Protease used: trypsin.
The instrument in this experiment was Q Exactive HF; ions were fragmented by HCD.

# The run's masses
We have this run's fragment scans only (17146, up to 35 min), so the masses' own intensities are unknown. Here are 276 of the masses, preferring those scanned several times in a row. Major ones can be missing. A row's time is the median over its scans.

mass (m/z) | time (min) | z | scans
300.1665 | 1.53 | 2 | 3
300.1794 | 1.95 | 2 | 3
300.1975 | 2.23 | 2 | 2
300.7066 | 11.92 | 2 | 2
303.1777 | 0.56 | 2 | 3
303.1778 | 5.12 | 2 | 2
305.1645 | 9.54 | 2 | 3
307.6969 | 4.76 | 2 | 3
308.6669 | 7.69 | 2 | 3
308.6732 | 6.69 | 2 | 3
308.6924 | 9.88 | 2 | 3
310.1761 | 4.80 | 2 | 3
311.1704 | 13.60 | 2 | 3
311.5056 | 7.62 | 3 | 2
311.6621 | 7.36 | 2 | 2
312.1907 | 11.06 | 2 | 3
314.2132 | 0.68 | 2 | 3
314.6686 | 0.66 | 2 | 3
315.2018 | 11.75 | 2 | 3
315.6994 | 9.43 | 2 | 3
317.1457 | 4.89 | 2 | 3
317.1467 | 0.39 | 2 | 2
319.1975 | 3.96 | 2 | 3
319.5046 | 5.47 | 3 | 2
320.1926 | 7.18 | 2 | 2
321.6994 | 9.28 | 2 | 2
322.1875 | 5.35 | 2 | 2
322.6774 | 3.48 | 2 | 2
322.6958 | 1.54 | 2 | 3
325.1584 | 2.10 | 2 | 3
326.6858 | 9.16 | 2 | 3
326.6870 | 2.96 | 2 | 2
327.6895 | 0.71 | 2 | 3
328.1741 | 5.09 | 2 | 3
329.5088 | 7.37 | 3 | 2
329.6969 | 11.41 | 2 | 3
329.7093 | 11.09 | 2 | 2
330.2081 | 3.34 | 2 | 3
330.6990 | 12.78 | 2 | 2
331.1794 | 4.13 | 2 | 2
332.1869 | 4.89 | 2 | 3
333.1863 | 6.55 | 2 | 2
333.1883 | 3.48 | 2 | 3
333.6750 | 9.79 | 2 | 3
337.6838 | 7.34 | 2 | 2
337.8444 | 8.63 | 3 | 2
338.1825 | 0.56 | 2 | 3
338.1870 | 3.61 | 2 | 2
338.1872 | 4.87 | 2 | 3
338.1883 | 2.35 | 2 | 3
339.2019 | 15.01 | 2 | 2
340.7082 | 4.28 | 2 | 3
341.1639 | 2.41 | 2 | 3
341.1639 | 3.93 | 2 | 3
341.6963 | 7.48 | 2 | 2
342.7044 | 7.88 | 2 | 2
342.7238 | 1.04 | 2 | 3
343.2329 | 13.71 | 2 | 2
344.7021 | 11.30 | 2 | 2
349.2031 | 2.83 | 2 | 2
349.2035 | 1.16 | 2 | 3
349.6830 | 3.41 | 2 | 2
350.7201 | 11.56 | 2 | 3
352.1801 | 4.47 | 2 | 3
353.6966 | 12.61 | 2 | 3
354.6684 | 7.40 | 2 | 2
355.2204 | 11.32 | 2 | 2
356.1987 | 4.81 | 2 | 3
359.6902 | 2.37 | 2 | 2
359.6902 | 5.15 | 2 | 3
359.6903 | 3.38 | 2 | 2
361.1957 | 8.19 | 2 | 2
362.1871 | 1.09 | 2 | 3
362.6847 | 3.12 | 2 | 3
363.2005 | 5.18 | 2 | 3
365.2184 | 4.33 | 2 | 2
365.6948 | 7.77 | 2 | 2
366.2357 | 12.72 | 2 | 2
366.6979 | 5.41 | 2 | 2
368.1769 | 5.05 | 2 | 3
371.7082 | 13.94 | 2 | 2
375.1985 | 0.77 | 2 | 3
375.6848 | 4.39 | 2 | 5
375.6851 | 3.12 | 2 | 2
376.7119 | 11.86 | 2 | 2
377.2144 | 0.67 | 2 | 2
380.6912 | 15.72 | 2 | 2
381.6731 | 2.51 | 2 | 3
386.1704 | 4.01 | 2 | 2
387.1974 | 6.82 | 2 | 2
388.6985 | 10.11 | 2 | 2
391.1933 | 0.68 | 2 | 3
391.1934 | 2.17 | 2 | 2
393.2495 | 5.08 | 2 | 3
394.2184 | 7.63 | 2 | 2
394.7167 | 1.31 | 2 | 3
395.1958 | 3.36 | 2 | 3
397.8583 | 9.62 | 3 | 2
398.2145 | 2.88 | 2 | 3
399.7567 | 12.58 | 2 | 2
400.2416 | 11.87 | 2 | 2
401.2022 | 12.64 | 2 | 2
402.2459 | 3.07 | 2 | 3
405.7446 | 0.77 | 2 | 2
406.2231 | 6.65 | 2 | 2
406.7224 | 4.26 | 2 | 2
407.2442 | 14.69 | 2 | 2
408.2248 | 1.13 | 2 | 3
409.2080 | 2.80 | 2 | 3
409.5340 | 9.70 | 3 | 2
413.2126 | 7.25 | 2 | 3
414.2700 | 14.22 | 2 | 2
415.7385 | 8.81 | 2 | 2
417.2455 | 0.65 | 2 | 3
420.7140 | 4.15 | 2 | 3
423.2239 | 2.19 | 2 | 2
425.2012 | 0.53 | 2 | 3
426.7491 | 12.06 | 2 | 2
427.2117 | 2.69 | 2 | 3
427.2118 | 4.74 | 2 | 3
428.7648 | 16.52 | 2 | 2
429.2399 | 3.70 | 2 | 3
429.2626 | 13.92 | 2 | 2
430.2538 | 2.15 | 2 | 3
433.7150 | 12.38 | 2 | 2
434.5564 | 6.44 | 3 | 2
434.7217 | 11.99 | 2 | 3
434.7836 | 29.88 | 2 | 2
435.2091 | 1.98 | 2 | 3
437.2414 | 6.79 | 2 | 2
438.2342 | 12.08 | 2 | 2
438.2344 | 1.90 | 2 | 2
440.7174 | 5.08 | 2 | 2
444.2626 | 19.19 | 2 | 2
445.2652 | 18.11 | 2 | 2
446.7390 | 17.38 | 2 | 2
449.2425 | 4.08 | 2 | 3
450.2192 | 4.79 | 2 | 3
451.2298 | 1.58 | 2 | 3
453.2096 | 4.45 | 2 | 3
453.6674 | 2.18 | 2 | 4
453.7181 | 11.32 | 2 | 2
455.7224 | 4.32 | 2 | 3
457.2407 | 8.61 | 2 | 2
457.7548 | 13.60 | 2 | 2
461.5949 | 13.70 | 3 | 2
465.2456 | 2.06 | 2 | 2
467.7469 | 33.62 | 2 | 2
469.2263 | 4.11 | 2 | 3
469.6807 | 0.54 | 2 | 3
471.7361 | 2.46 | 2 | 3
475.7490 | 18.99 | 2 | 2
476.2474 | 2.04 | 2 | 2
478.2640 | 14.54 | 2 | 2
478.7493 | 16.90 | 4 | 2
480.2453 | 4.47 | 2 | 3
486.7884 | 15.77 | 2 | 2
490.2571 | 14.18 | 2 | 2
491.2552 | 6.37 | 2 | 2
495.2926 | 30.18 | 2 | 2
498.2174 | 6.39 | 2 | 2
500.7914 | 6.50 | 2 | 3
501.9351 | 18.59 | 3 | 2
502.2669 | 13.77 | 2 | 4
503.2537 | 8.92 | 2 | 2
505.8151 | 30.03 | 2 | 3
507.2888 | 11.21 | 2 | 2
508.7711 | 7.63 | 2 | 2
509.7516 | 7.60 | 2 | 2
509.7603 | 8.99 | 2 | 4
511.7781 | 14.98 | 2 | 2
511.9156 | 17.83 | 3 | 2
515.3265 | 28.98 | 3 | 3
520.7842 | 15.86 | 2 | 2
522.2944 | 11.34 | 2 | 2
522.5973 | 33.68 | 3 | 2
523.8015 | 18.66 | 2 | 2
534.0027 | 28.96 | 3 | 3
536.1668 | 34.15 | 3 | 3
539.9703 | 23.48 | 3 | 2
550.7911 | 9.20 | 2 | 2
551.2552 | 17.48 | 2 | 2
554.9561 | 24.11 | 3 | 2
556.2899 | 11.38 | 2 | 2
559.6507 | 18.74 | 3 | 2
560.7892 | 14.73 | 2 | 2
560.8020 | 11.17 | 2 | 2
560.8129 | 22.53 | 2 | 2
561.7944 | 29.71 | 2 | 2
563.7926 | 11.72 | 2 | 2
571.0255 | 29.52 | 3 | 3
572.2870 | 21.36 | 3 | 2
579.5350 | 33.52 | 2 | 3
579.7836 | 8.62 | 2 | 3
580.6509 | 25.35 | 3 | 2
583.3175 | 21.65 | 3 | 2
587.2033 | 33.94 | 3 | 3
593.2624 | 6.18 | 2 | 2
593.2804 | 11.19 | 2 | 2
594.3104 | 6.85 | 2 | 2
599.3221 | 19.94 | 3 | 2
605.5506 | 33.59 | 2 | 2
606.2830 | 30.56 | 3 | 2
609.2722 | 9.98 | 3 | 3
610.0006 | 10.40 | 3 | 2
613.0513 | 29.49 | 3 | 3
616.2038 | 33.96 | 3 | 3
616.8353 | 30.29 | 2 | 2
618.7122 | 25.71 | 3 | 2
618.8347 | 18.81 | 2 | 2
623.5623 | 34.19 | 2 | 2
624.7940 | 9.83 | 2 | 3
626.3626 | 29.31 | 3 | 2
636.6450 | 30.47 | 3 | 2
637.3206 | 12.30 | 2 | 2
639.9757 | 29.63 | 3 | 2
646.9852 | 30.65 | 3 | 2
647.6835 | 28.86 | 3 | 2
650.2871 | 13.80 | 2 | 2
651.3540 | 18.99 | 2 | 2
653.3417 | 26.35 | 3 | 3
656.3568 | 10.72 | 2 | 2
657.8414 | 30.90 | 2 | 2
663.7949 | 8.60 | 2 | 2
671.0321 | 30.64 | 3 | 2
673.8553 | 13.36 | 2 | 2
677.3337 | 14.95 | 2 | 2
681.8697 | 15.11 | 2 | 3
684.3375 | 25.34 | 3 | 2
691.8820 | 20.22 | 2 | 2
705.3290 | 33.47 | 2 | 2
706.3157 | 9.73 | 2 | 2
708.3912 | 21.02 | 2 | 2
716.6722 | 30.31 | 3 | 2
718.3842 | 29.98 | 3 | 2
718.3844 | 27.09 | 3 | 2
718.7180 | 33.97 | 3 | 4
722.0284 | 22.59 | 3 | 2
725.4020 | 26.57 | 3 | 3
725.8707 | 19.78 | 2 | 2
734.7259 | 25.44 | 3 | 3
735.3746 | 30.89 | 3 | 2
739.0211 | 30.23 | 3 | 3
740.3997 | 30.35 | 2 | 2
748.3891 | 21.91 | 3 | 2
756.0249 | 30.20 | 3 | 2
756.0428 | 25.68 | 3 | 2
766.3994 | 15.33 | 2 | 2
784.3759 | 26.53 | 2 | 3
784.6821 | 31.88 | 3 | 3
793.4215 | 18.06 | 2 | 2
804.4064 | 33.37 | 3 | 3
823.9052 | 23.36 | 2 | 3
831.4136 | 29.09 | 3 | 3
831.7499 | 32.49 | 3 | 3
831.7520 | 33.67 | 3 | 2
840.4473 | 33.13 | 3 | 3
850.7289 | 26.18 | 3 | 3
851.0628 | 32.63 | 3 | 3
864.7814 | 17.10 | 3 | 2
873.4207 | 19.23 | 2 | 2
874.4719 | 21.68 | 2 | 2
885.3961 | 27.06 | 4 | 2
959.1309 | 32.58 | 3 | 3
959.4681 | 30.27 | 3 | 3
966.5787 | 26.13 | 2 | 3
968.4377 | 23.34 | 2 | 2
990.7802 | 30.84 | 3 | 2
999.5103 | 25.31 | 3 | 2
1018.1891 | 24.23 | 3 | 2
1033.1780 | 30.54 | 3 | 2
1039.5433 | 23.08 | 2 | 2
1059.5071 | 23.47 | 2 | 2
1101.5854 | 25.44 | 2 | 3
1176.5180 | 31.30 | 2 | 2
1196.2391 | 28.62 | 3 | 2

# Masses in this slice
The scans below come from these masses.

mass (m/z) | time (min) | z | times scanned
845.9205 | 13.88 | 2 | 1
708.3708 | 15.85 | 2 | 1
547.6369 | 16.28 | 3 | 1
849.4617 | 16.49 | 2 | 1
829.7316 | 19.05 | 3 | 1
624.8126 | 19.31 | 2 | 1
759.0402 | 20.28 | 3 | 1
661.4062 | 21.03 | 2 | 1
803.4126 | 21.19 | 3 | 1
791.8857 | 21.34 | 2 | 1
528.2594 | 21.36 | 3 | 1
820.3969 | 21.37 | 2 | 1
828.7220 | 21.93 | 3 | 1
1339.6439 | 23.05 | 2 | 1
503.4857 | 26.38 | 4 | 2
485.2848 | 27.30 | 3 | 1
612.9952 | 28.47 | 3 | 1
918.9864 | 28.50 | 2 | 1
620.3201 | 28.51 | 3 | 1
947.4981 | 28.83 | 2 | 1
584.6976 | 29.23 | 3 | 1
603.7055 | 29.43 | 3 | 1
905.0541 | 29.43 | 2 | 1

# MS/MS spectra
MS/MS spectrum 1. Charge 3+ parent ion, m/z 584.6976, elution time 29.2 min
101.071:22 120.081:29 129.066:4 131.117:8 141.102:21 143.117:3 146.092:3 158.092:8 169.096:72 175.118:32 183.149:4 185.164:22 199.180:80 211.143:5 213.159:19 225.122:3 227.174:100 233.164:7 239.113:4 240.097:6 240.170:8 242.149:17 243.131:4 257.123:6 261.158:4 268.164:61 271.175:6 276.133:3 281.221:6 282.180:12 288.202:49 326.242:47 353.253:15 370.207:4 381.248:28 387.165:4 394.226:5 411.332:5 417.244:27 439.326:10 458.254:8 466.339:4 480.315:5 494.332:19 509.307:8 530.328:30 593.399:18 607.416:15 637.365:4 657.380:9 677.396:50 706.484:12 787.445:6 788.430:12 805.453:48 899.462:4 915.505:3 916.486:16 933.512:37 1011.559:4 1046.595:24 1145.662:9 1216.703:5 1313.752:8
Ranking:
* LLVLPAVLQQFIELR (99%)
Peak assignments: 101.071: imm(Q), 120.081: imm(F), 141.102: int(PA-CO), 158.092: y1-NH3, 169.096: int(PA), 175.118: y1, 183.149: int(LP-CO), 185.164: int(LV-CO), 199.180: a2, 211.143: int(LP), 213.159: int(LV), 225.122: int(IE-H2O), 227.174: b2, 233.164: int(FI-CO), 242.149: int(LQ), 243.131: int(IE), 257.123: int(QQ), 261.158: int(FI), 268.164: int(PAV), 271.175: y2-NH3, 276.133: int(QF), 282.180: int(LPA), 288.202: y2, 326.242: b3, 370.207: int(LQQ), 381.248: int(VLPA), 394.226: y6-H2O++, 411.332: a4, 417.244: y3, 439.326: b4, 458.254: y7-H2O++, 509.307: y13+++, 530.328: y4, 607.416: b6, 637.365: int(PAVLQQ), 657.380: y11++, 677.396: y5, 706.484: b7, 787.445: y6-H2O, 788.430: y6-NH3, 805.453: y6, 915.505: y7-H2O, 916.486: y7-NH3, 933.512: y7, 1046.595: y8, 1145.662: y9, 1216.703: y10, 1313.752: y11

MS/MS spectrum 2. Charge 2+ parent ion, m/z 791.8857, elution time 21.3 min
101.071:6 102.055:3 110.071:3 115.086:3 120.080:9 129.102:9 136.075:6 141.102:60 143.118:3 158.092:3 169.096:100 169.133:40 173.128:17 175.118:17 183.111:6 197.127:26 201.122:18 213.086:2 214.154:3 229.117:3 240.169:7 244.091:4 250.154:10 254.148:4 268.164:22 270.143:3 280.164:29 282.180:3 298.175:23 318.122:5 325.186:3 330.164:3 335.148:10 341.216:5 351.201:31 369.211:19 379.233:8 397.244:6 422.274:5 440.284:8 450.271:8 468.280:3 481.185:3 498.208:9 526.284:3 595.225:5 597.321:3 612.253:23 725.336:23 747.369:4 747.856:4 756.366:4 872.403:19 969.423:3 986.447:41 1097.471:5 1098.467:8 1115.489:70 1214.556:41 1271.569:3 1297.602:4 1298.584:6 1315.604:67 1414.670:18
Ranking:
* APVTVENFLNYC(cam)R (99%)
Peak assignments: 102.055: imm(E), 120.080: imm(F), 136.075: imm(Y), 141.102: a2, 158.092: y1-NH3, 169.096: b2, 169.133: int(PV-CO), 173.128: int(VT-CO), 175.118: y1, 183.111: int(VT-H2O), 197.127: int(PV), 201.122: int(VT), 229.117: int(VE), 240.169: a3, 244.091: int(EN), 250.154: b3-H2O, 268.164: b3, 280.164: int(PVT-H2O), 298.175: int(PVT), 318.122: y2-NH3, 330.164: int(TVE), 335.148: y2, 341.216: a4, 351.201: b4-H2O, 369.211: b4, 397.244: int(PVTV), 440.284: a5, 450.271: b5-H2O, 468.280: b5, 481.185: y3-NH3, 498.208: y3, 526.284: int(PVTVE), 595.225: y4-NH3, 597.321: b6, 612.253: y4, 725.336: y5, 747.856: y12-NH3++, 756.366: y12++, 872.403: y6, 969.423: y7-NH3, 986.447: y7, 1097.471: y8-H2O, 1098.467: y8-NH3, 1115.489: y8, 1214.556: y9, 1297.602: y10-H2O, 1298.584: y10-NH3, 1315.604: y10, 1414.670: y11

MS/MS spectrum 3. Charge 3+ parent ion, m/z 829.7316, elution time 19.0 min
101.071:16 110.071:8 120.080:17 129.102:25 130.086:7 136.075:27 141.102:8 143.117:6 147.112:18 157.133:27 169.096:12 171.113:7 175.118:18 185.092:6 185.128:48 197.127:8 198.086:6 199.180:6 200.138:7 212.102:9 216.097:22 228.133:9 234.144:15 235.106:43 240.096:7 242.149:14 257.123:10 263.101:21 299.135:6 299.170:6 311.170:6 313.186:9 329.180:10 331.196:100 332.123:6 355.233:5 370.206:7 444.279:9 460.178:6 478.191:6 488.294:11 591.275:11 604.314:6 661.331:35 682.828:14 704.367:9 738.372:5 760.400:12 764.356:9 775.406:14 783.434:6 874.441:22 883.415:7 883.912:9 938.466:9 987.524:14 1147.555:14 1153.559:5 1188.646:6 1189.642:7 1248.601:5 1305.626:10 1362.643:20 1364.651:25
Ranking:
* DFSQLIQQYPNSQYATDANKR (99%)
Peak assignments: 101.071: imm(Q), 120.080: imm(F), 136.075: imm(Y), 175.118: y1, 235.106: a2, 263.101: b2, 299.135: int(PNS), 311.170: int(SQL-H2O), 329.180: int(SQL), 332.123: b3-H2O, 370.206: int(IQQ), 460.178: b4-H2O, 478.191: b4, 488.294: y4, 591.275: b5, 682.828: y12++, 764.356: y13++, 775.406: y7, 883.415: y15-H2O++, 883.912: y15-NH3++, 938.466: y8, 1153.559: y10, 1364.651: y12
Apparently also in the isolation window: LALGGTC(cam)LNVGC(cam)IPSK, 2+, precursor 830.43. Ions: 147.112: y1, 185.128: b2, 234.144: y2, 331.196: y3, 355.233: b4, 444.279: y4, 604.314: y5, 661.331: y6, 760.400: y7, 874.441: y8, 987.524: y9, 1147.555: y10, 1248.601: y11, 1305.626: y12, 1362.643: y13

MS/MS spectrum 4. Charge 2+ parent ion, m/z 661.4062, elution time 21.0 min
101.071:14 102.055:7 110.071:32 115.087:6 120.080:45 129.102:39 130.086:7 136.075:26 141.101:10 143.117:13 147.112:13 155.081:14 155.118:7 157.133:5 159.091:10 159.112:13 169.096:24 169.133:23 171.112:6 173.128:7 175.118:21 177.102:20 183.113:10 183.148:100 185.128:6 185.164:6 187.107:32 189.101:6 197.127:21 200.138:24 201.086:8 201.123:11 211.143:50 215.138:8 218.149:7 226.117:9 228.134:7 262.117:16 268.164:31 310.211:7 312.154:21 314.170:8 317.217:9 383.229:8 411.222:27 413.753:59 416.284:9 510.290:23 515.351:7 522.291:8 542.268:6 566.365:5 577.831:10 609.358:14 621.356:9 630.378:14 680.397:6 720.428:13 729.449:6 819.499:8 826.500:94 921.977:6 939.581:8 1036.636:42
Ranking:
* VSVPLPVDVVVAK (99%)
Peak assignments: 129.102: y1-H2O, 130.086: y1-NH3, 147.112: y1, 159.112: a2, 169.096: b2-H2O, 187.107: b2, 200.138: y2-H2O, 201.123: y2-NH3, 218.149: y2, 268.164: b3-H2O, 310.211: int(VPL), 312.154: int(PVD), 314.170: int(VDV), 317.217: y3, 383.229: b4, 411.222: int(PVDV), 413.753: y8++, 416.284: y4, 510.290: int(PVDVV), 515.351: y5, 522.291: int(PLPVD), 609.358: int(PVDVVV), 621.356: int(PLPVDV), 630.378: y6, 729.449: y7, 826.500: y8, 939.581: y9, 1036.636: y10

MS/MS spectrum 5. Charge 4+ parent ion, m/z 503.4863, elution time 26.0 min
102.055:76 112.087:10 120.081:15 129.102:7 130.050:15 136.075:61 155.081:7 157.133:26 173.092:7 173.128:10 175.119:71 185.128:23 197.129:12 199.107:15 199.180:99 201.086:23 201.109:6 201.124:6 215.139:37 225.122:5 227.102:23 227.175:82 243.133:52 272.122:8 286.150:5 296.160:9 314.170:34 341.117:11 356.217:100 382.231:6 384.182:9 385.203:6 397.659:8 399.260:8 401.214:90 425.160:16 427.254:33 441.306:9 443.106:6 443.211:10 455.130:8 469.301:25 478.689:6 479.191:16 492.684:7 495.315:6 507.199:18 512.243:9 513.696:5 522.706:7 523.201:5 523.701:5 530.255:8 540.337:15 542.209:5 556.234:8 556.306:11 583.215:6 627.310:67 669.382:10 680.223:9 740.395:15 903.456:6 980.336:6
Ranking: no confident match

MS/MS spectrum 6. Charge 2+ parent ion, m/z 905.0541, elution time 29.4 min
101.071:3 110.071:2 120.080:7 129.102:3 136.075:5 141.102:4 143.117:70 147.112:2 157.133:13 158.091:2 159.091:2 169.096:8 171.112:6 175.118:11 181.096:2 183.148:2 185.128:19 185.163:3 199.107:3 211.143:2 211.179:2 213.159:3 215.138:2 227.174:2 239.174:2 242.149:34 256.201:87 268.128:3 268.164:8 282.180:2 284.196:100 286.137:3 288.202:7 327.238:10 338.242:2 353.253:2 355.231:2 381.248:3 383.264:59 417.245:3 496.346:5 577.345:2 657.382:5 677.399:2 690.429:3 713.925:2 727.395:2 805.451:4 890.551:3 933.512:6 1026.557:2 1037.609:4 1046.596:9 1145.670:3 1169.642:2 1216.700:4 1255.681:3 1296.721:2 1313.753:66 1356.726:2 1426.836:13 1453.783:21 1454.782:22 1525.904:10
Relative to scan 1, the neutral mass is about 57.02 Da heavier. Shared peaks include scan 1's y5, y6, y7, y8, y9, y10, y11 and y11++. Moved by the same mass: that scan's b2 to 284.196, b3 to 383.264, b4 to 496.346.
Ranking:
* (cam)-LLVLPAVLQQFIELR (90%)
Peak assignments: 101.071: imm(Q), 120.080: imm(F), 141.102: int(PA-CO), 143.117: a1, 158.091: y1-NH3, 169.096: int(PA), 171.112: b1, 175.118: y1, 183.148: int(LP-CO), 185.163: int(LV-CO), 211.143: int(LP), 213.159: int(LV), 242.149: int(LQ), 256.201: a2, 268.164: int(PAV), 282.180: int(LPA), 284.196: b2, 288.202: y2, 381.248: int(VLPA), 383.264: b3, 417.245: y3, 496.346: b4, 657.382: y11++, 677.399: y5, 713.925: y12++, 805.451: y6, 933.512: y7, 1046.596: y8, 1145.670: y9, 1216.700: y10, 1296.721: y11-NH3, 1313.753: y11, 1426.836: y12, 1525.904: y13

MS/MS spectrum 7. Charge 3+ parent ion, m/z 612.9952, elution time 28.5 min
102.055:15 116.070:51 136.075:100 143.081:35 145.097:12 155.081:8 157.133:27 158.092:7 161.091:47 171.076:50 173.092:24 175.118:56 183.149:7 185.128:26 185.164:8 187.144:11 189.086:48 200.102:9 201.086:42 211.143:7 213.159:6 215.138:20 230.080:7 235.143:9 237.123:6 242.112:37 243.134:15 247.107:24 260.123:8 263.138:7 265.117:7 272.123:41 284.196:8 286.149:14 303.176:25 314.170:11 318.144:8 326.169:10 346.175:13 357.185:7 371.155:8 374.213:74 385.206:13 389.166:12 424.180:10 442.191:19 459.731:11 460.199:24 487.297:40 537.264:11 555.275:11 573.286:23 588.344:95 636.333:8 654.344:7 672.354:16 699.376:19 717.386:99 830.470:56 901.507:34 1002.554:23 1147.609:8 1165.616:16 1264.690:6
Ranking:
* STAEAIVYTALETLAQR (99%)
Peak assignments: 102.055: imm(E), 136.075: imm(Y), 145.097: int(TA-CO), 155.081: int(TA-H2O), 157.133: int(AI-CO), 158.092: y1-NH3, 161.091: a2, 171.076: b2-H2O, 173.092: int(TA), 175.118: y1, 185.128: int(AI), 185.164: int(IV-CO), 187.144: int(TL-CO), 189.086: b2, 200.102: int(AQ), 201.086: int(AE), 213.159: int(IV), 215.138: int(TL), 235.143: int(VY-CO), 237.123: int(YT-CO), 242.112: b3-H2O, 243.134: int(LE), 247.107: int(YT-H2O), 260.123: b3, 263.138: int(VY), 265.117: int(YT), 272.123: int(AEA), 284.196: int(AIV), 286.149: y2-NH3, 303.176: y2, 314.170: int(EAI), 357.185: y3-NH3, 371.155: b4-H2O, 374.213: y3, 385.206: int(AEAI), 389.166: b4, 442.191: b5-H2O, 460.199: b5, 487.297: y4, 555.275: b6-H2O, 573.286: b6, 588.344: y5, 654.344: b7-H2O, 672.354: b7, 699.376: y6-H2O, 717.386: y6, 830.470: y7, 901.507: y8, 1002.554: y9, 1147.609: y10-H2O, 1165.616: y10, 1264.690: y11

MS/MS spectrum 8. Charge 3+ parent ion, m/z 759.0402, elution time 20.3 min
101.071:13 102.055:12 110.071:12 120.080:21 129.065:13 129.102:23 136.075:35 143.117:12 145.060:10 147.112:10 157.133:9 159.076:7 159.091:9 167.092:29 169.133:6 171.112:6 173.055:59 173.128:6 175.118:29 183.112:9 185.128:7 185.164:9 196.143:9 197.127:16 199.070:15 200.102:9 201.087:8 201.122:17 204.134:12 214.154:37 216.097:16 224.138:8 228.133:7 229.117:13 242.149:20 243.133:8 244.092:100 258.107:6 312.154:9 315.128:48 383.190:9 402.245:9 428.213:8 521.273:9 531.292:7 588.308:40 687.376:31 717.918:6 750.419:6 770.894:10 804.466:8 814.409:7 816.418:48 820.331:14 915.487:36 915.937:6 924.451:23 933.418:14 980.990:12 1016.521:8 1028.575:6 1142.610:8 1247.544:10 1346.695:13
Ranking:
* DGAALGYSH(cam)GFNIVEVGEQVR (75%)
* something unlisted (25%)
Peak assignments: 101.071: imm(Q), 102.055: imm(E), 110.071: imm(H), 120.080: imm(F), 129.065: int(GA), 136.075: imm(Y), 143.117: int(LG-CO), 145.060: a2, 157.133: int(AL-CO), 171.112: int(LG), 173.055: b2, 175.118: y1, 185.128: int(AL), 200.102: int(GAA), 201.122: int(VE-CO), 216.097: a3, 228.133: int(NI), 229.117: int(VE), 242.149: int(ALG), 244.092: b3, 258.107: int(EQ), 315.128: b4, 402.245: y3, 428.213: b5, 531.292: y4, 588.308: y5, 687.376: y6, 770.894: y13++, 814.409: y14++, 816.418: y7, 915.487: y8, 915.937: y16-NH3++, 924.451: y16++, 980.990: y17++, 1016.521: y18++, 1028.575: y9, 1142.610: y10, 1247.544: b12, 1346.695: y12

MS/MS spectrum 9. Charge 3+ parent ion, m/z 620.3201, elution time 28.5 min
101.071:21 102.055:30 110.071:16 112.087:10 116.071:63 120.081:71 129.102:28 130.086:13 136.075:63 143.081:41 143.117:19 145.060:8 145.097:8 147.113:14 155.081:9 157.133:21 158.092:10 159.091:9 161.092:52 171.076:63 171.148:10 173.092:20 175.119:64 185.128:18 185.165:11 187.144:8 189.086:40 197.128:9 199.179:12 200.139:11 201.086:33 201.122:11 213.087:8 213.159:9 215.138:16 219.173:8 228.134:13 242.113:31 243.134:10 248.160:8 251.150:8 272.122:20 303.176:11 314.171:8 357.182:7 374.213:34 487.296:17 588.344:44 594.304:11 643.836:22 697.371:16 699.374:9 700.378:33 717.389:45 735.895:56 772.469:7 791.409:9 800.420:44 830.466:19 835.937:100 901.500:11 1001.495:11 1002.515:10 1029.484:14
Ranking: no confident match

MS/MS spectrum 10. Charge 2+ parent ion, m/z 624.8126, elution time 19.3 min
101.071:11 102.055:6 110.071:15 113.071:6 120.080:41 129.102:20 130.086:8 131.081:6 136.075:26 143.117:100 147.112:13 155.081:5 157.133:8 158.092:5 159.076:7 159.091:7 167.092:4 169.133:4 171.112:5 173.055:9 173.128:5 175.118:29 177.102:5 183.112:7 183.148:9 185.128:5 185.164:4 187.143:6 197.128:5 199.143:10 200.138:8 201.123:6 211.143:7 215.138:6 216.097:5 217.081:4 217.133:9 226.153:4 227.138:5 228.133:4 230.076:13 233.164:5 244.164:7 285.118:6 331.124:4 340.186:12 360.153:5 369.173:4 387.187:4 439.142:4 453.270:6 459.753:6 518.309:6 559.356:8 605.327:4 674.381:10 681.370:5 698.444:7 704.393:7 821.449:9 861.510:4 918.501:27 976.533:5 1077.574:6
Ranking:
* DGGTPFDVTLAR (99%)
Peak assignments: 120.080: imm(F), 158.092: y1-NH3, 173.055: b2, 175.118: y1, 216.097: int(GGT), 230.076: b3, 331.124: b4, 360.153: int(PFD), 459.753: y8++, 559.356: y5, 674.381: y6, 821.449: y7, 918.501: y8

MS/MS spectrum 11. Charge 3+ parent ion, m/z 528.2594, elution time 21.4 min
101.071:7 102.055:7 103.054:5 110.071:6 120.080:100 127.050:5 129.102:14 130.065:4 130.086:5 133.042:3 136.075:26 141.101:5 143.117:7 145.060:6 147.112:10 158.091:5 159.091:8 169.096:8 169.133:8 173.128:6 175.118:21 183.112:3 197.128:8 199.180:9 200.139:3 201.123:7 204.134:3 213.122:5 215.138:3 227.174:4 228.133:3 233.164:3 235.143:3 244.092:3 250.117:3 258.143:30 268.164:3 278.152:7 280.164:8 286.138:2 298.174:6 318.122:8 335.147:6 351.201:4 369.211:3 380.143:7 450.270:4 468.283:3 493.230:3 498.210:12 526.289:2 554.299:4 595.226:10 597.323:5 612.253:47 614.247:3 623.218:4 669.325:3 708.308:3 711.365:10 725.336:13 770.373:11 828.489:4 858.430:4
Same neutral mass as scan 2, at another charge and at about the same time. Shared peaks include scan 2's b4, b5, b6, y1, y2, y3, y4 and y5.
Ranking:
* APVTVENFLNYC(cam)R (99%)
Peak assignments: 102.055: imm(E), 120.080: imm(F), 133.042: imm(C(cam)), 136.075: imm(Y), 141.101: a2, 158.091: y1-NH3, 169.096: b2, 169.133: int(PV-CO), 173.128: int(VT-CO), 175.118: y1, 183.112: int(VT-H2O), 197.128: int(PV), 200.139: int(LN-CO), 201.123: int(VT), 228.133: int(LN), 244.092: int(EN), 268.164: b3, 280.164: int(PVT-H2O), 298.174: int(PVT), 318.122: y2-NH3, 335.147: y2, 351.201: b4-H2O, 369.211: b4, 450.270: b5-H2O, 468.283: b5, 498.210: y3, 595.226: y4-NH3, 597.323: b6, 612.253: y4, 708.308: y5-NH3, 711.365: b7, 725.336: y5, 858.430: b8

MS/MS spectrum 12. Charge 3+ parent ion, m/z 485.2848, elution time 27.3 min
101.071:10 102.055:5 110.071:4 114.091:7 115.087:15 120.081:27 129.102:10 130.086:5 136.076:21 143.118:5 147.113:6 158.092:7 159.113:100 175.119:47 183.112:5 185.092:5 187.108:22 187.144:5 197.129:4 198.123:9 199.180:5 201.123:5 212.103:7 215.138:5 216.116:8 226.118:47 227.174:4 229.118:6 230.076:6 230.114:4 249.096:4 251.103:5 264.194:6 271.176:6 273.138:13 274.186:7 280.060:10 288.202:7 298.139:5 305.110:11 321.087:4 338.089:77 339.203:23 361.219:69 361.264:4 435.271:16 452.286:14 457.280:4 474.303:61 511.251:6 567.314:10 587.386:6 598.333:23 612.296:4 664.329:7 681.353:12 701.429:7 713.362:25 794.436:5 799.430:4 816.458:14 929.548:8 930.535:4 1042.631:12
Ranking:
* SVPQLIDNLLSVR (99%)
Peak assignments: 101.071: imm(Q), 158.092: y1-NH3, 159.113: a2, 175.119: y1, 183.112: int(LS-H2O), 187.108: b2, 197.129: int(VP), 198.123: int(PQ-CO), 199.180: int(LI-CO), 201.123: int(LS), 226.118: int(PQ), 227.174: int(LI), 229.118: int(ID), 230.076: int(DN), 274.186: y2, 339.203: int(PQL), 361.219: y3, 452.286: int(PQLI), 457.280: y4-NH3, 474.303: y4, 567.314: int(PQLID), 587.386: y5, 681.353: int(PQLIDN), 701.429: y6, 799.430: y7-NH3, 816.458: y7, 929.548: y8, 1042.631: y9

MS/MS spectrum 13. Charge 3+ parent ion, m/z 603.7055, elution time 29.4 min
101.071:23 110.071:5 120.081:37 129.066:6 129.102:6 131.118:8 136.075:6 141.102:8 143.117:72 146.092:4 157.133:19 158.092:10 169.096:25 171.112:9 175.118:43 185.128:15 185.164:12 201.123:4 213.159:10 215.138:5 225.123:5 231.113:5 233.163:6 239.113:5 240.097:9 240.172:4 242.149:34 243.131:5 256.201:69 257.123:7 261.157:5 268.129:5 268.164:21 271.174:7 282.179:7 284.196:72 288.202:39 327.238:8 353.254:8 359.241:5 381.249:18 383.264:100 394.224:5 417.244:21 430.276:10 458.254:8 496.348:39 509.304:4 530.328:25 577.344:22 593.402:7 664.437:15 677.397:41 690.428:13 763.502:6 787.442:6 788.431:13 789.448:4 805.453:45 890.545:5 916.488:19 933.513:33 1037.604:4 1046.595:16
Same neutral mass as scan 6, at another charge and at about the same time. The peaks in common include scan 6's b4, y1, y2, y3, y5, y6, y7 and y8.
Ranking:
* (cam)-LLVLPAVLQQFIELR (90%)
Peak assignments: 101.071: imm(Q), 120.081: imm(F), 141.102: int(PA-CO), 143.117: a1, 158.092: y1-NH3, 169.096: int(PA), 171.112: b1, 175.118: y1, 185.164: int(LV-CO), 213.159: int(LV), 215.138: int(IE-CO), 225.123: int(IE-H2O), 233.163: int(FI-CO), 242.149: int(LQ), 243.131: int(IE), 256.201: a2, 257.123: int(QQ), 261.157: int(FI), 268.164: int(PAV), 271.174: y2-NH3, 282.179: int(LPA), 284.196: b2, 288.202: y2, 381.249: int(VLPA), 383.264: b3, 394.224: y6-H2O++, 417.244: y3, 458.254: y7-H2O++, 496.348: b4, 509.304: y13+++, 530.328: y4, 593.402: b5, 664.437: b6, 677.397: y5, 763.502: b7, 787.442: y6-H2O, 788.431: y6-NH3, 805.453: y6, 916.488: y7-NH3, 933.513: y7, 1046.595: y8

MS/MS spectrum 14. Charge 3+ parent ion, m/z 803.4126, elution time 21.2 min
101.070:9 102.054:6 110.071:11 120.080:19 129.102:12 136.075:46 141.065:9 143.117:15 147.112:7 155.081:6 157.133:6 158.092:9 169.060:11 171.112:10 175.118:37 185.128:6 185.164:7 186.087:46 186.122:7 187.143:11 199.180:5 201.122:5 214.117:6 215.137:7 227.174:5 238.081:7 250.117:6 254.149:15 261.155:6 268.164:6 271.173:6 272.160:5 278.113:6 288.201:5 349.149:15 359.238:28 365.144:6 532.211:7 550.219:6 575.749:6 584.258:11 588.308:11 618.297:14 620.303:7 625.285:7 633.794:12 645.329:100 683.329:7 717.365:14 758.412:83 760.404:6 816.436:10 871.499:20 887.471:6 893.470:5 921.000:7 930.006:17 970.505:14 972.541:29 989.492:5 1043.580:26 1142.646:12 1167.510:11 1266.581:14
Ranking:
* ANYSNPPSHGAAVVATILGNDALR (99%)
Peak assignments: 110.071: imm(H), 136.075: imm(Y), 143.117: int(AV-CO), 157.133: int(AL-CO), 158.092: a2, 169.060: b2-NH3, 171.112: int(AV), 175.118: y1, 185.128: int(AL), 186.087: b2, 187.143: int(TI-CO), 199.180: int(IL-CO), 215.137: int(TI), 227.174: int(IL), 250.117: int(NY-CO), 254.149: int(VAT-H2O), 271.173: y2-NH3, 272.160: int(VAT), 278.113: int(NY), 288.201: y2, 349.149: b3, 359.238: y3, 365.144: int(NYS), 532.211: b5-H2O, 550.219: b5, 575.749: b12-NH3++, 584.258: b12++, 588.308: y5, 625.285: b13-NH3++, 633.794: b13++, 645.329: y6, 683.329: b14++, 758.412: y7, 871.499: y8, 921.000: y19-H2O++, 930.006: y19++, 972.541: y9, 1043.580: y10, 1142.646: y11, 1167.510: b12, 1266.581: b13

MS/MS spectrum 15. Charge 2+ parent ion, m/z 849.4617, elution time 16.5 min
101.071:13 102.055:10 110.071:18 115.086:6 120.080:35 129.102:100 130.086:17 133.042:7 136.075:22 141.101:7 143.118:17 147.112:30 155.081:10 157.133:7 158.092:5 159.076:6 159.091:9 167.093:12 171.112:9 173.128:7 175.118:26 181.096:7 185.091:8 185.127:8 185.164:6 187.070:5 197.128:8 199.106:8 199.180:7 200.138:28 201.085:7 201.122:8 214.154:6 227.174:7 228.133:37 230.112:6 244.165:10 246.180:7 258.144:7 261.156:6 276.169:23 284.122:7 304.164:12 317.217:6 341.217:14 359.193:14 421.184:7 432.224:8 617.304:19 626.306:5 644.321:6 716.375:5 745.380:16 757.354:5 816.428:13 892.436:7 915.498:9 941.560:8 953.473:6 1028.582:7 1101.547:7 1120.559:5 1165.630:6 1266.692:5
Ranking:
* (cam)-VFQTHSPVIDSIAVK (75%)
* something unlisted (25%)
Peak assignments: 101.071: imm(Q), 110.071: imm(H), 120.080: imm(F), 129.102: a1, 130.086: y1-NH3, 147.112: y1, 246.180: y2, 276.169: a2, 304.164: b2, 317.217: y3, 432.224: b3, 626.306: b11-NH3++, 757.354: b6, 941.560: y9, 953.473: b8, 1028.582: y10, 1165.630: y11, 1266.692: y12

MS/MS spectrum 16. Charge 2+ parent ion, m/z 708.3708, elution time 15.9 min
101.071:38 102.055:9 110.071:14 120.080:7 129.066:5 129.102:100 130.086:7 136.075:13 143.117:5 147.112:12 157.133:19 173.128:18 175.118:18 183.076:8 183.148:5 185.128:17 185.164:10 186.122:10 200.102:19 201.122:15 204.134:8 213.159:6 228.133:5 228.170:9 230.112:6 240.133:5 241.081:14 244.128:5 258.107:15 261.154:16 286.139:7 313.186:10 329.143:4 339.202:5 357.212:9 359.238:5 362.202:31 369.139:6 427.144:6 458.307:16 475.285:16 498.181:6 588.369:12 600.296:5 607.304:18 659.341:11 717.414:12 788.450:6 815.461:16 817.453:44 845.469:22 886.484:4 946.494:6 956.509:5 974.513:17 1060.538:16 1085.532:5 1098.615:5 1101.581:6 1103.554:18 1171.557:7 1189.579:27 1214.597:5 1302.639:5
Ranking:
* IAQEEGAELLTGGK (99%)
Peak assignments: 101.071: imm(Q), 102.055: imm(E), 129.102: y1-H2O, 130.086: y1-NH3, 147.112: y1, 157.133: a2, 185.128: b2, 186.122: y2-H2O, 204.134: y2, 244.128: y3-NH3, 258.107: int(EGA), 261.154: y3, 313.186: b3, 329.143: int(AQE), 362.202: y4, 475.285: y5, 588.369: y6, 607.304: y12-H2O++, 717.414: y7, 788.450: y8, 845.469: y9, 956.509: y10-H2O, 974.513: y10, 1103.554: y11, 1302.639: y13

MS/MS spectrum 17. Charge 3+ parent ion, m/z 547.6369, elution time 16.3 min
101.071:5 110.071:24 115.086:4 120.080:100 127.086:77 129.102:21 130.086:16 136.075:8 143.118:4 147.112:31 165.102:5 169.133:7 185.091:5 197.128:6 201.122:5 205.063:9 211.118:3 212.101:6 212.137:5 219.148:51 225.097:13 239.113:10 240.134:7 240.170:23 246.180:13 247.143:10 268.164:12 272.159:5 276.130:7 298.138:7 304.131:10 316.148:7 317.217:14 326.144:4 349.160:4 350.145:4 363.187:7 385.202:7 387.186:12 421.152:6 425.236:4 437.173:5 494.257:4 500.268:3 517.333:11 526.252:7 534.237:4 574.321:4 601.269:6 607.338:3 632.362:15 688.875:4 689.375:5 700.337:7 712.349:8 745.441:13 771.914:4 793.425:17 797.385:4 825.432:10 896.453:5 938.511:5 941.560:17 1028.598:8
Ranking:
* VFQTHSPVIDSIAVK (99%)
Peak assignments: 101.071: imm(Q), 110.071: imm(H), 120.080: imm(F), 129.102: y1-H2O, 130.086: y1-NH3, 147.112: y1, 169.133: int(PV-CO), 185.091: int(SP), 197.128: int(PV), 201.122: int(SI), 211.118: int(TH-CO), 219.148: a2, 225.097: int(HS), 239.113: int(TH), 246.180: y2, 247.143: b2, 272.159: int(SIA), 276.130: int(FQ), 298.138: int(IDS-H2O), 316.148: int(IDS), 317.217: y3, 326.144: int(THS), 387.186: int(DSIA), 425.236: int(PVID), 517.333: y5, 574.321: y11-H2O++, 632.362: y6, 688.875: y13-H2O++, 689.375: y13-NH3++, 700.337: b6, 745.441: y7, 797.385: b7, 896.453: b8, 941.560: y9, 1028.598: y10

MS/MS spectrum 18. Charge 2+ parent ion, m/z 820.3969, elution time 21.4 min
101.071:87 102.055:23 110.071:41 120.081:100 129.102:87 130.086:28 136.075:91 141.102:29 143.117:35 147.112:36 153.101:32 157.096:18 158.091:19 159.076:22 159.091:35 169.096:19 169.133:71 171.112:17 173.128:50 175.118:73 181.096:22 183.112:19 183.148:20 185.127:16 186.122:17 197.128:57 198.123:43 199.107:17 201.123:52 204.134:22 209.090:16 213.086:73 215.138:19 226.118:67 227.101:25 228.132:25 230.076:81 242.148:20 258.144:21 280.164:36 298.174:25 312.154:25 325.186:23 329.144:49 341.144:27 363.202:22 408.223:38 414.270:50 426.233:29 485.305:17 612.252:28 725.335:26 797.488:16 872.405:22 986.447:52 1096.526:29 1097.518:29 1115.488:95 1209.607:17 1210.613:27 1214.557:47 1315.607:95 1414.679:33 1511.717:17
Compared with scan 2, the neutral mass is about 57.02 Da heavier. Recurring here: scan 2's y4, y5, y6, y7, y8, y9, y10 and y11. Shifted by that mass: scan 2's b2 to 226.118, b3 to 325.186, b4 to 426.233.
Ranking:
* (cam)-APVTVENFLNYC(cam)R (80%)
* something unlisted (20%)
Peak assignments: 101.071: a1, 102.055: imm(E), 120.081: imm(F), 136.075: imm(Y), 158.091: y1-NH3, 169.133: int(PV-CO), 173.128: int(VT-CO), 175.118: y1, 183.112: int(VT-H2O), 197.128: int(PV), 198.123: a2, 201.123: int(VT), 226.118: b2, 228.132: int(LN), 280.164: int(PVT-H2O), 298.174: int(PVT), 325.186: b3, 408.223: b4-H2O, 426.233: b4, 612.252: y4, 725.335: y5, 872.405: y6, 986.447: y7, 1115.488: y8, 1214.557: y9, 1315.607: y10, 1414.679: y11, 1511.717: y12

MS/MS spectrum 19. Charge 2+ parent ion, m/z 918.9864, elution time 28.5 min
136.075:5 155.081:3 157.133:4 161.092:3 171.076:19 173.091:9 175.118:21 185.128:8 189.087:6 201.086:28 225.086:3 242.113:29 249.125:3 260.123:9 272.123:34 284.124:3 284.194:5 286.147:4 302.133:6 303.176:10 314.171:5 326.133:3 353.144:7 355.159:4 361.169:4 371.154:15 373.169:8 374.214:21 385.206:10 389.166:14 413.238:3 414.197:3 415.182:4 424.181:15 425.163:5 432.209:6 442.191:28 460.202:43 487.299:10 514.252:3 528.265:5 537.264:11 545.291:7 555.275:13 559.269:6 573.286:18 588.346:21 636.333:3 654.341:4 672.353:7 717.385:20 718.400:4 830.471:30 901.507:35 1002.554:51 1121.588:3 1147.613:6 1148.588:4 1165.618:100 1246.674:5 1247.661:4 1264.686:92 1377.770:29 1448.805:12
The same neutral mass as scan 7, in a different charge state and at about the same time. Shared peaks include that scan's y4, y5, y6, y7, y8, y9, y10 and y11.
Ranking:
* STAEAIVYTALETLAQR (99%)
Peak assignments: 136.075: imm(Y), 155.081: int(TA-H2O), 157.133: int(AI-CO), 161.092: a2, 171.076: b2-H2O, 173.091: int(TA), 175.118: y1, 185.128: int(AI), 189.087: b2, 201.086: int(AE), 242.113: b3-H2O, 260.123: b3, 272.123: int(AEA), 284.124: int(TAE-H2O), 284.194: int(AIV), 286.147: y2-NH3, 302.133: int(TAE), 303.176: y2, 314.171: int(EAI), 361.169: a4, 371.154: b4-H2O, 373.169: int(TAEA), 374.214: y3, 385.206: int(AEAI), 389.166: b4, 413.238: int(EAIV), 432.209: a5, 442.191: b5-H2O, 460.202: b5, 487.299: y4, 545.291: a6, 555.275: b6-H2O, 573.286: b6, 588.346: y5, 654.341: b7-H2O, 672.353: b7, 717.385: y6, 830.471: y7, 901.507: y8, 1002.554: y9, 1147.613: y10-H2O, 1148.588: y10-NH3, 1165.618: y10, 1246.674: y11-H2O, 1247.661: y11-NH3, 1264.686: y11, 1377.770: y12, 1448.805: y13

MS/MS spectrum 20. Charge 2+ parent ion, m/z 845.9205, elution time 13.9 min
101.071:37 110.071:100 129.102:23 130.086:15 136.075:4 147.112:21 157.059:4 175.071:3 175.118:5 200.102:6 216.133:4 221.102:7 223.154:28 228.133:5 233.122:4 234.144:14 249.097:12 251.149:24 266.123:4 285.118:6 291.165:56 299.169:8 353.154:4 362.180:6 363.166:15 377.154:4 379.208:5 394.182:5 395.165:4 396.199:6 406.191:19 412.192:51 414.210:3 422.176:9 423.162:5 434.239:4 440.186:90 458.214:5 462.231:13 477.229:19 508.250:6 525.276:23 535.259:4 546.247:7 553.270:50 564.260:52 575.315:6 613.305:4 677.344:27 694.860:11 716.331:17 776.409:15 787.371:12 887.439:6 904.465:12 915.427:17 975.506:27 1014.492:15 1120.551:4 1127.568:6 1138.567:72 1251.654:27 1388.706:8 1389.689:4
Ranking:
* SSQHIYAQVISADGSK (99%)
Peak assignments: 101.071: imm(Q), 110.071: imm(H), 129.102: y1-H2O, 130.086: y1-NH3, 136.075: imm(Y), 147.112: y1, 157.059: b2-H2O, 175.071: b2, 200.102: int(AQ), 216.133: y2-H2O, 223.154: int(HI-CO), 228.133: int(QV), 234.144: y2, 251.149: int(HI), 266.123: int(QH), 285.118: b3-H2O, 291.165: y3, 299.169: int(AQV), 353.154: int(SQH), 363.166: int(YAQ), 379.208: int(QHI), 406.191: y4, 412.192: a4, 414.210: int(HIY), 422.176: b4-H2O, 423.162: b4-NH3, 440.186: b4, 458.214: b8++, 462.231: int(YAQV), 477.229: y5, 525.276: a5, 535.259: b5-H2O, 546.247: y6-H2O, 553.270: b5, 564.260: y6, 677.344: y7, 694.860: y13++, 716.331: b6, 776.409: y8, 787.371: b7, 887.439: y9-NH3, 904.465: y9, 915.427: b8, 975.506: y10, 1014.492: b9, 1120.551: y11-H2O, 1127.568: b10, 1138.567: y11, 1251.654: y12, 1388.706: y13

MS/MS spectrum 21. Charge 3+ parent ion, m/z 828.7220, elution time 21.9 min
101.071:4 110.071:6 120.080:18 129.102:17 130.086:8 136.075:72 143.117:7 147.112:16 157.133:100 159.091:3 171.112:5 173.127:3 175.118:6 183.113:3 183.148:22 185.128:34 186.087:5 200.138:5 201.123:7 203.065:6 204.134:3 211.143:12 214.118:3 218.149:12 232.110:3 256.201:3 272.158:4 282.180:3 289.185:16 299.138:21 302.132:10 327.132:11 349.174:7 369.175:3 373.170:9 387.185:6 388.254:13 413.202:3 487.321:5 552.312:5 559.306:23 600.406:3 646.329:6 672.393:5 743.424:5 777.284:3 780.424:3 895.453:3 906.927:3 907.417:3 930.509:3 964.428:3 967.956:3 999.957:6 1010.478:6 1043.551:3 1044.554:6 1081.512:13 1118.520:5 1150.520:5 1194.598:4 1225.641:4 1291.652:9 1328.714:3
Ranking:
* AISDVADSESHM(ox)SFDEFLVVAAK (99%)
Peak assignments: 110.071: imm(H), 120.080: imm(F), 129.102: y1-H2O, 130.086: y1-NH3, 143.117: int(VA-CO), 147.112: y1, 157.133: a2, 171.112: int(VA), 185.128: b2, 200.138: y2-H2O, 201.123: y2-NH3, 203.065: int(SD), 218.149: y2, 272.158: b3, 289.185: y3, 302.132: int(SDV), 369.175: b4-H2O, 373.170: int(SDVA), 387.185: b4, 388.254: y4, 487.321: y5, 600.406: y6, 906.927: y16++, 964.428: y17++, 967.956: y18-CH4SO++, 999.957: y18++, 1118.520: y21-CH4SO++, 1150.520: y21++, 1225.641: y11
Apparently also in the isolation window: LSYPIADDLDIYTR, 2+, precursor 827.92. Ions: 175.118: y1, 552.312: y4, 780.424: y6, 895.453: y7, 1010.478: y8, 1081.512: y9, 1194.598: y10, 1291.652: y11

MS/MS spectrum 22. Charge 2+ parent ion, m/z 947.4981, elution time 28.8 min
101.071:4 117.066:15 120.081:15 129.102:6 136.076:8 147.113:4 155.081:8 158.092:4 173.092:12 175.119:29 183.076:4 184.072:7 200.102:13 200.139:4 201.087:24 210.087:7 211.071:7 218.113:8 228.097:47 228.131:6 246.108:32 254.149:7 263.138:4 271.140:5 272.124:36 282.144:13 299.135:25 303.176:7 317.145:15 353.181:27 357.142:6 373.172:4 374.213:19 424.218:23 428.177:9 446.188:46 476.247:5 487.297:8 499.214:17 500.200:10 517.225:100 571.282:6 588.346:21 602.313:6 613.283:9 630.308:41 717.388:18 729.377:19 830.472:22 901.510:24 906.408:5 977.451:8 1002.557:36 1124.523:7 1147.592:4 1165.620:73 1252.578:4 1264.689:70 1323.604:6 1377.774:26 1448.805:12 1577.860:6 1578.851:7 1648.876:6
Relative to scan 7, this peptide measures about 57.02 Da heavier. Shared peaks include scan 7's y4, y5, y6, y7, y8, y9, y10 and y11. Moved by the same mass: scan 7's b2 to 246.108, b3 to 317.145, b4 to 446.188, b5 to 517.225, b6 to 630.308.
Ranking:
* (cam)-STAEAIVYTALETLAQR (65%)
* something unlisted (35%)
Peak assignments: 101.071: imm(Q), 117.066: a1, 136.076: imm(Y), 155.081: int(TA-H2O), 158.092: y1-NH3, 173.092: int(TA), 175.119: y1, 183.076: int(AE-H2O), 200.102: int(AQ), 201.087: int(AE), 218.113: a2, 228.097: b2-H2O, 246.108: b2, 263.138: int(VY), 272.124: int(AEA), 299.135: b3-H2O, 303.176: y2, 317.145: b3, 373.172: int(TAEA), 374.213: y3, 428.177: b4-H2O, 446.188: b4, 487.297: y4, 499.214: b5-H2O, 517.225: b5, 588.346: y5, 602.313: a6, 630.308: b6, 717.388: y6, 729.377: b7, 830.472: y7, 901.510: y8, 1002.557: y9, 1165.620: y10, 1264.689: y11, 1377.774: y12, 1448.805: y13, 1577.860: y14, 1578.851: y14 isotope, 1648.876: y15

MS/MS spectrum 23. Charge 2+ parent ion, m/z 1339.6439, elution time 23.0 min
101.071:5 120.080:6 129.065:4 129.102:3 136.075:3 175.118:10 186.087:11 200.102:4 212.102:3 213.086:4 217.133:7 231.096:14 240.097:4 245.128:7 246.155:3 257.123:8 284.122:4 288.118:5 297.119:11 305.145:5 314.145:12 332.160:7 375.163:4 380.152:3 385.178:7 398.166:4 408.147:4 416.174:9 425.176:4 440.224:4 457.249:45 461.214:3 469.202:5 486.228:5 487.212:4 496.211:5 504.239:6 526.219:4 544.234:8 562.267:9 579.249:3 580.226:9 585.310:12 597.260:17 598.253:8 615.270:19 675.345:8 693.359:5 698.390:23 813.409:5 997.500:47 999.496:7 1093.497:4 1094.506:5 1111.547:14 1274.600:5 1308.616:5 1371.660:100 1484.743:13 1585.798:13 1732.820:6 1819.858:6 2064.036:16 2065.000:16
Ranking:
* TEGQQAPFSFTLPYNPSDIQPNAR (99%)
Peak assignments: 101.071: imm(Q), 120.080: imm(F), 136.075: imm(Y), 175.118: y1, 186.087: int(GQ), 200.102: int(QA), 212.102: int(NP), 213.086: b2-H2O, 217.133: int(PF-CO), 231.096: b2, 245.128: int(PF), 246.155: y2, 257.123: int(QQ), 288.118: b3, 314.145: int(GQQ), 332.160: int(PFS), 375.163: int(PYN), 385.178: int(GQQA), 398.166: b4-H2O, 416.174: b4, 440.224: y4-NH3, 457.249: y4, 526.219: b5-H2O, 544.234: b5, 585.310: y5, 597.260: b6-H2O, 615.270: b6, 693.359: int(PFSFTL), 698.390: y6, 997.500: y9, 1093.497: b10, 1094.506: b10 isotope, 1111.547: y10, 1274.600: y11, 1371.660: y12, 1484.743: y13, 1585.798: y14

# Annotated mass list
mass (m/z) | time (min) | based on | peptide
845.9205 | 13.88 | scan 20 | SSQHIYAQVISADGSK
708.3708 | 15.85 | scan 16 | IAQEEGAELLTGGK
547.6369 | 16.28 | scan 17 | VFQTHSPVIDSIAVK
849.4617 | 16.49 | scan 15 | (cam)-VFQTHSPVIDSIAVK (uncertain)
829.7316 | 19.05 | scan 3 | DFSQLIQQYPNSQYATDANKR
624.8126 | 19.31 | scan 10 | DGGTPFDVTLAR
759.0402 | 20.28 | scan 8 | DGAALGYSH(cam)GFNIVEVGEQVR (uncertain)
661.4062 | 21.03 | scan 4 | VSVPLPVDVVVAK
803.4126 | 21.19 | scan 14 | ANYSNPPSHGAAVVATILGNDALR
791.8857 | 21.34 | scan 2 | APVTVENFLNYC(cam)R
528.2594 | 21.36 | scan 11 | APVTVENFLNYC(cam)R
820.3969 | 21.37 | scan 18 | (cam)-APVTVENFLNYC(cam)R (uncertain)
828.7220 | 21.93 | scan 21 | AISDVADSESHM(ox)SFDEFLVVAAK
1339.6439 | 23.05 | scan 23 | TEGQQAPFSFTLPYNPSDIQPNAR
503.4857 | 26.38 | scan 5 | unknown
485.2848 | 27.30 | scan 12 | SVPQLIDNLLSVR
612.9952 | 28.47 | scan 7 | STAEAIVYTALETLAQR
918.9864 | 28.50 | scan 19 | STAEAIVYTALETLAQR
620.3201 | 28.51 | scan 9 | unknown
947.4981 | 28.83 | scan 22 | (cam)-STAEAIVYTALETLAQR (uncertain)
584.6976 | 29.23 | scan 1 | LLVLPAVLQQFIELR
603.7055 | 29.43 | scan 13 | (cam)-LLVLPAVLQQFIELR
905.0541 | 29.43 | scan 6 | (cam)-LLVLPAVLQQFIELR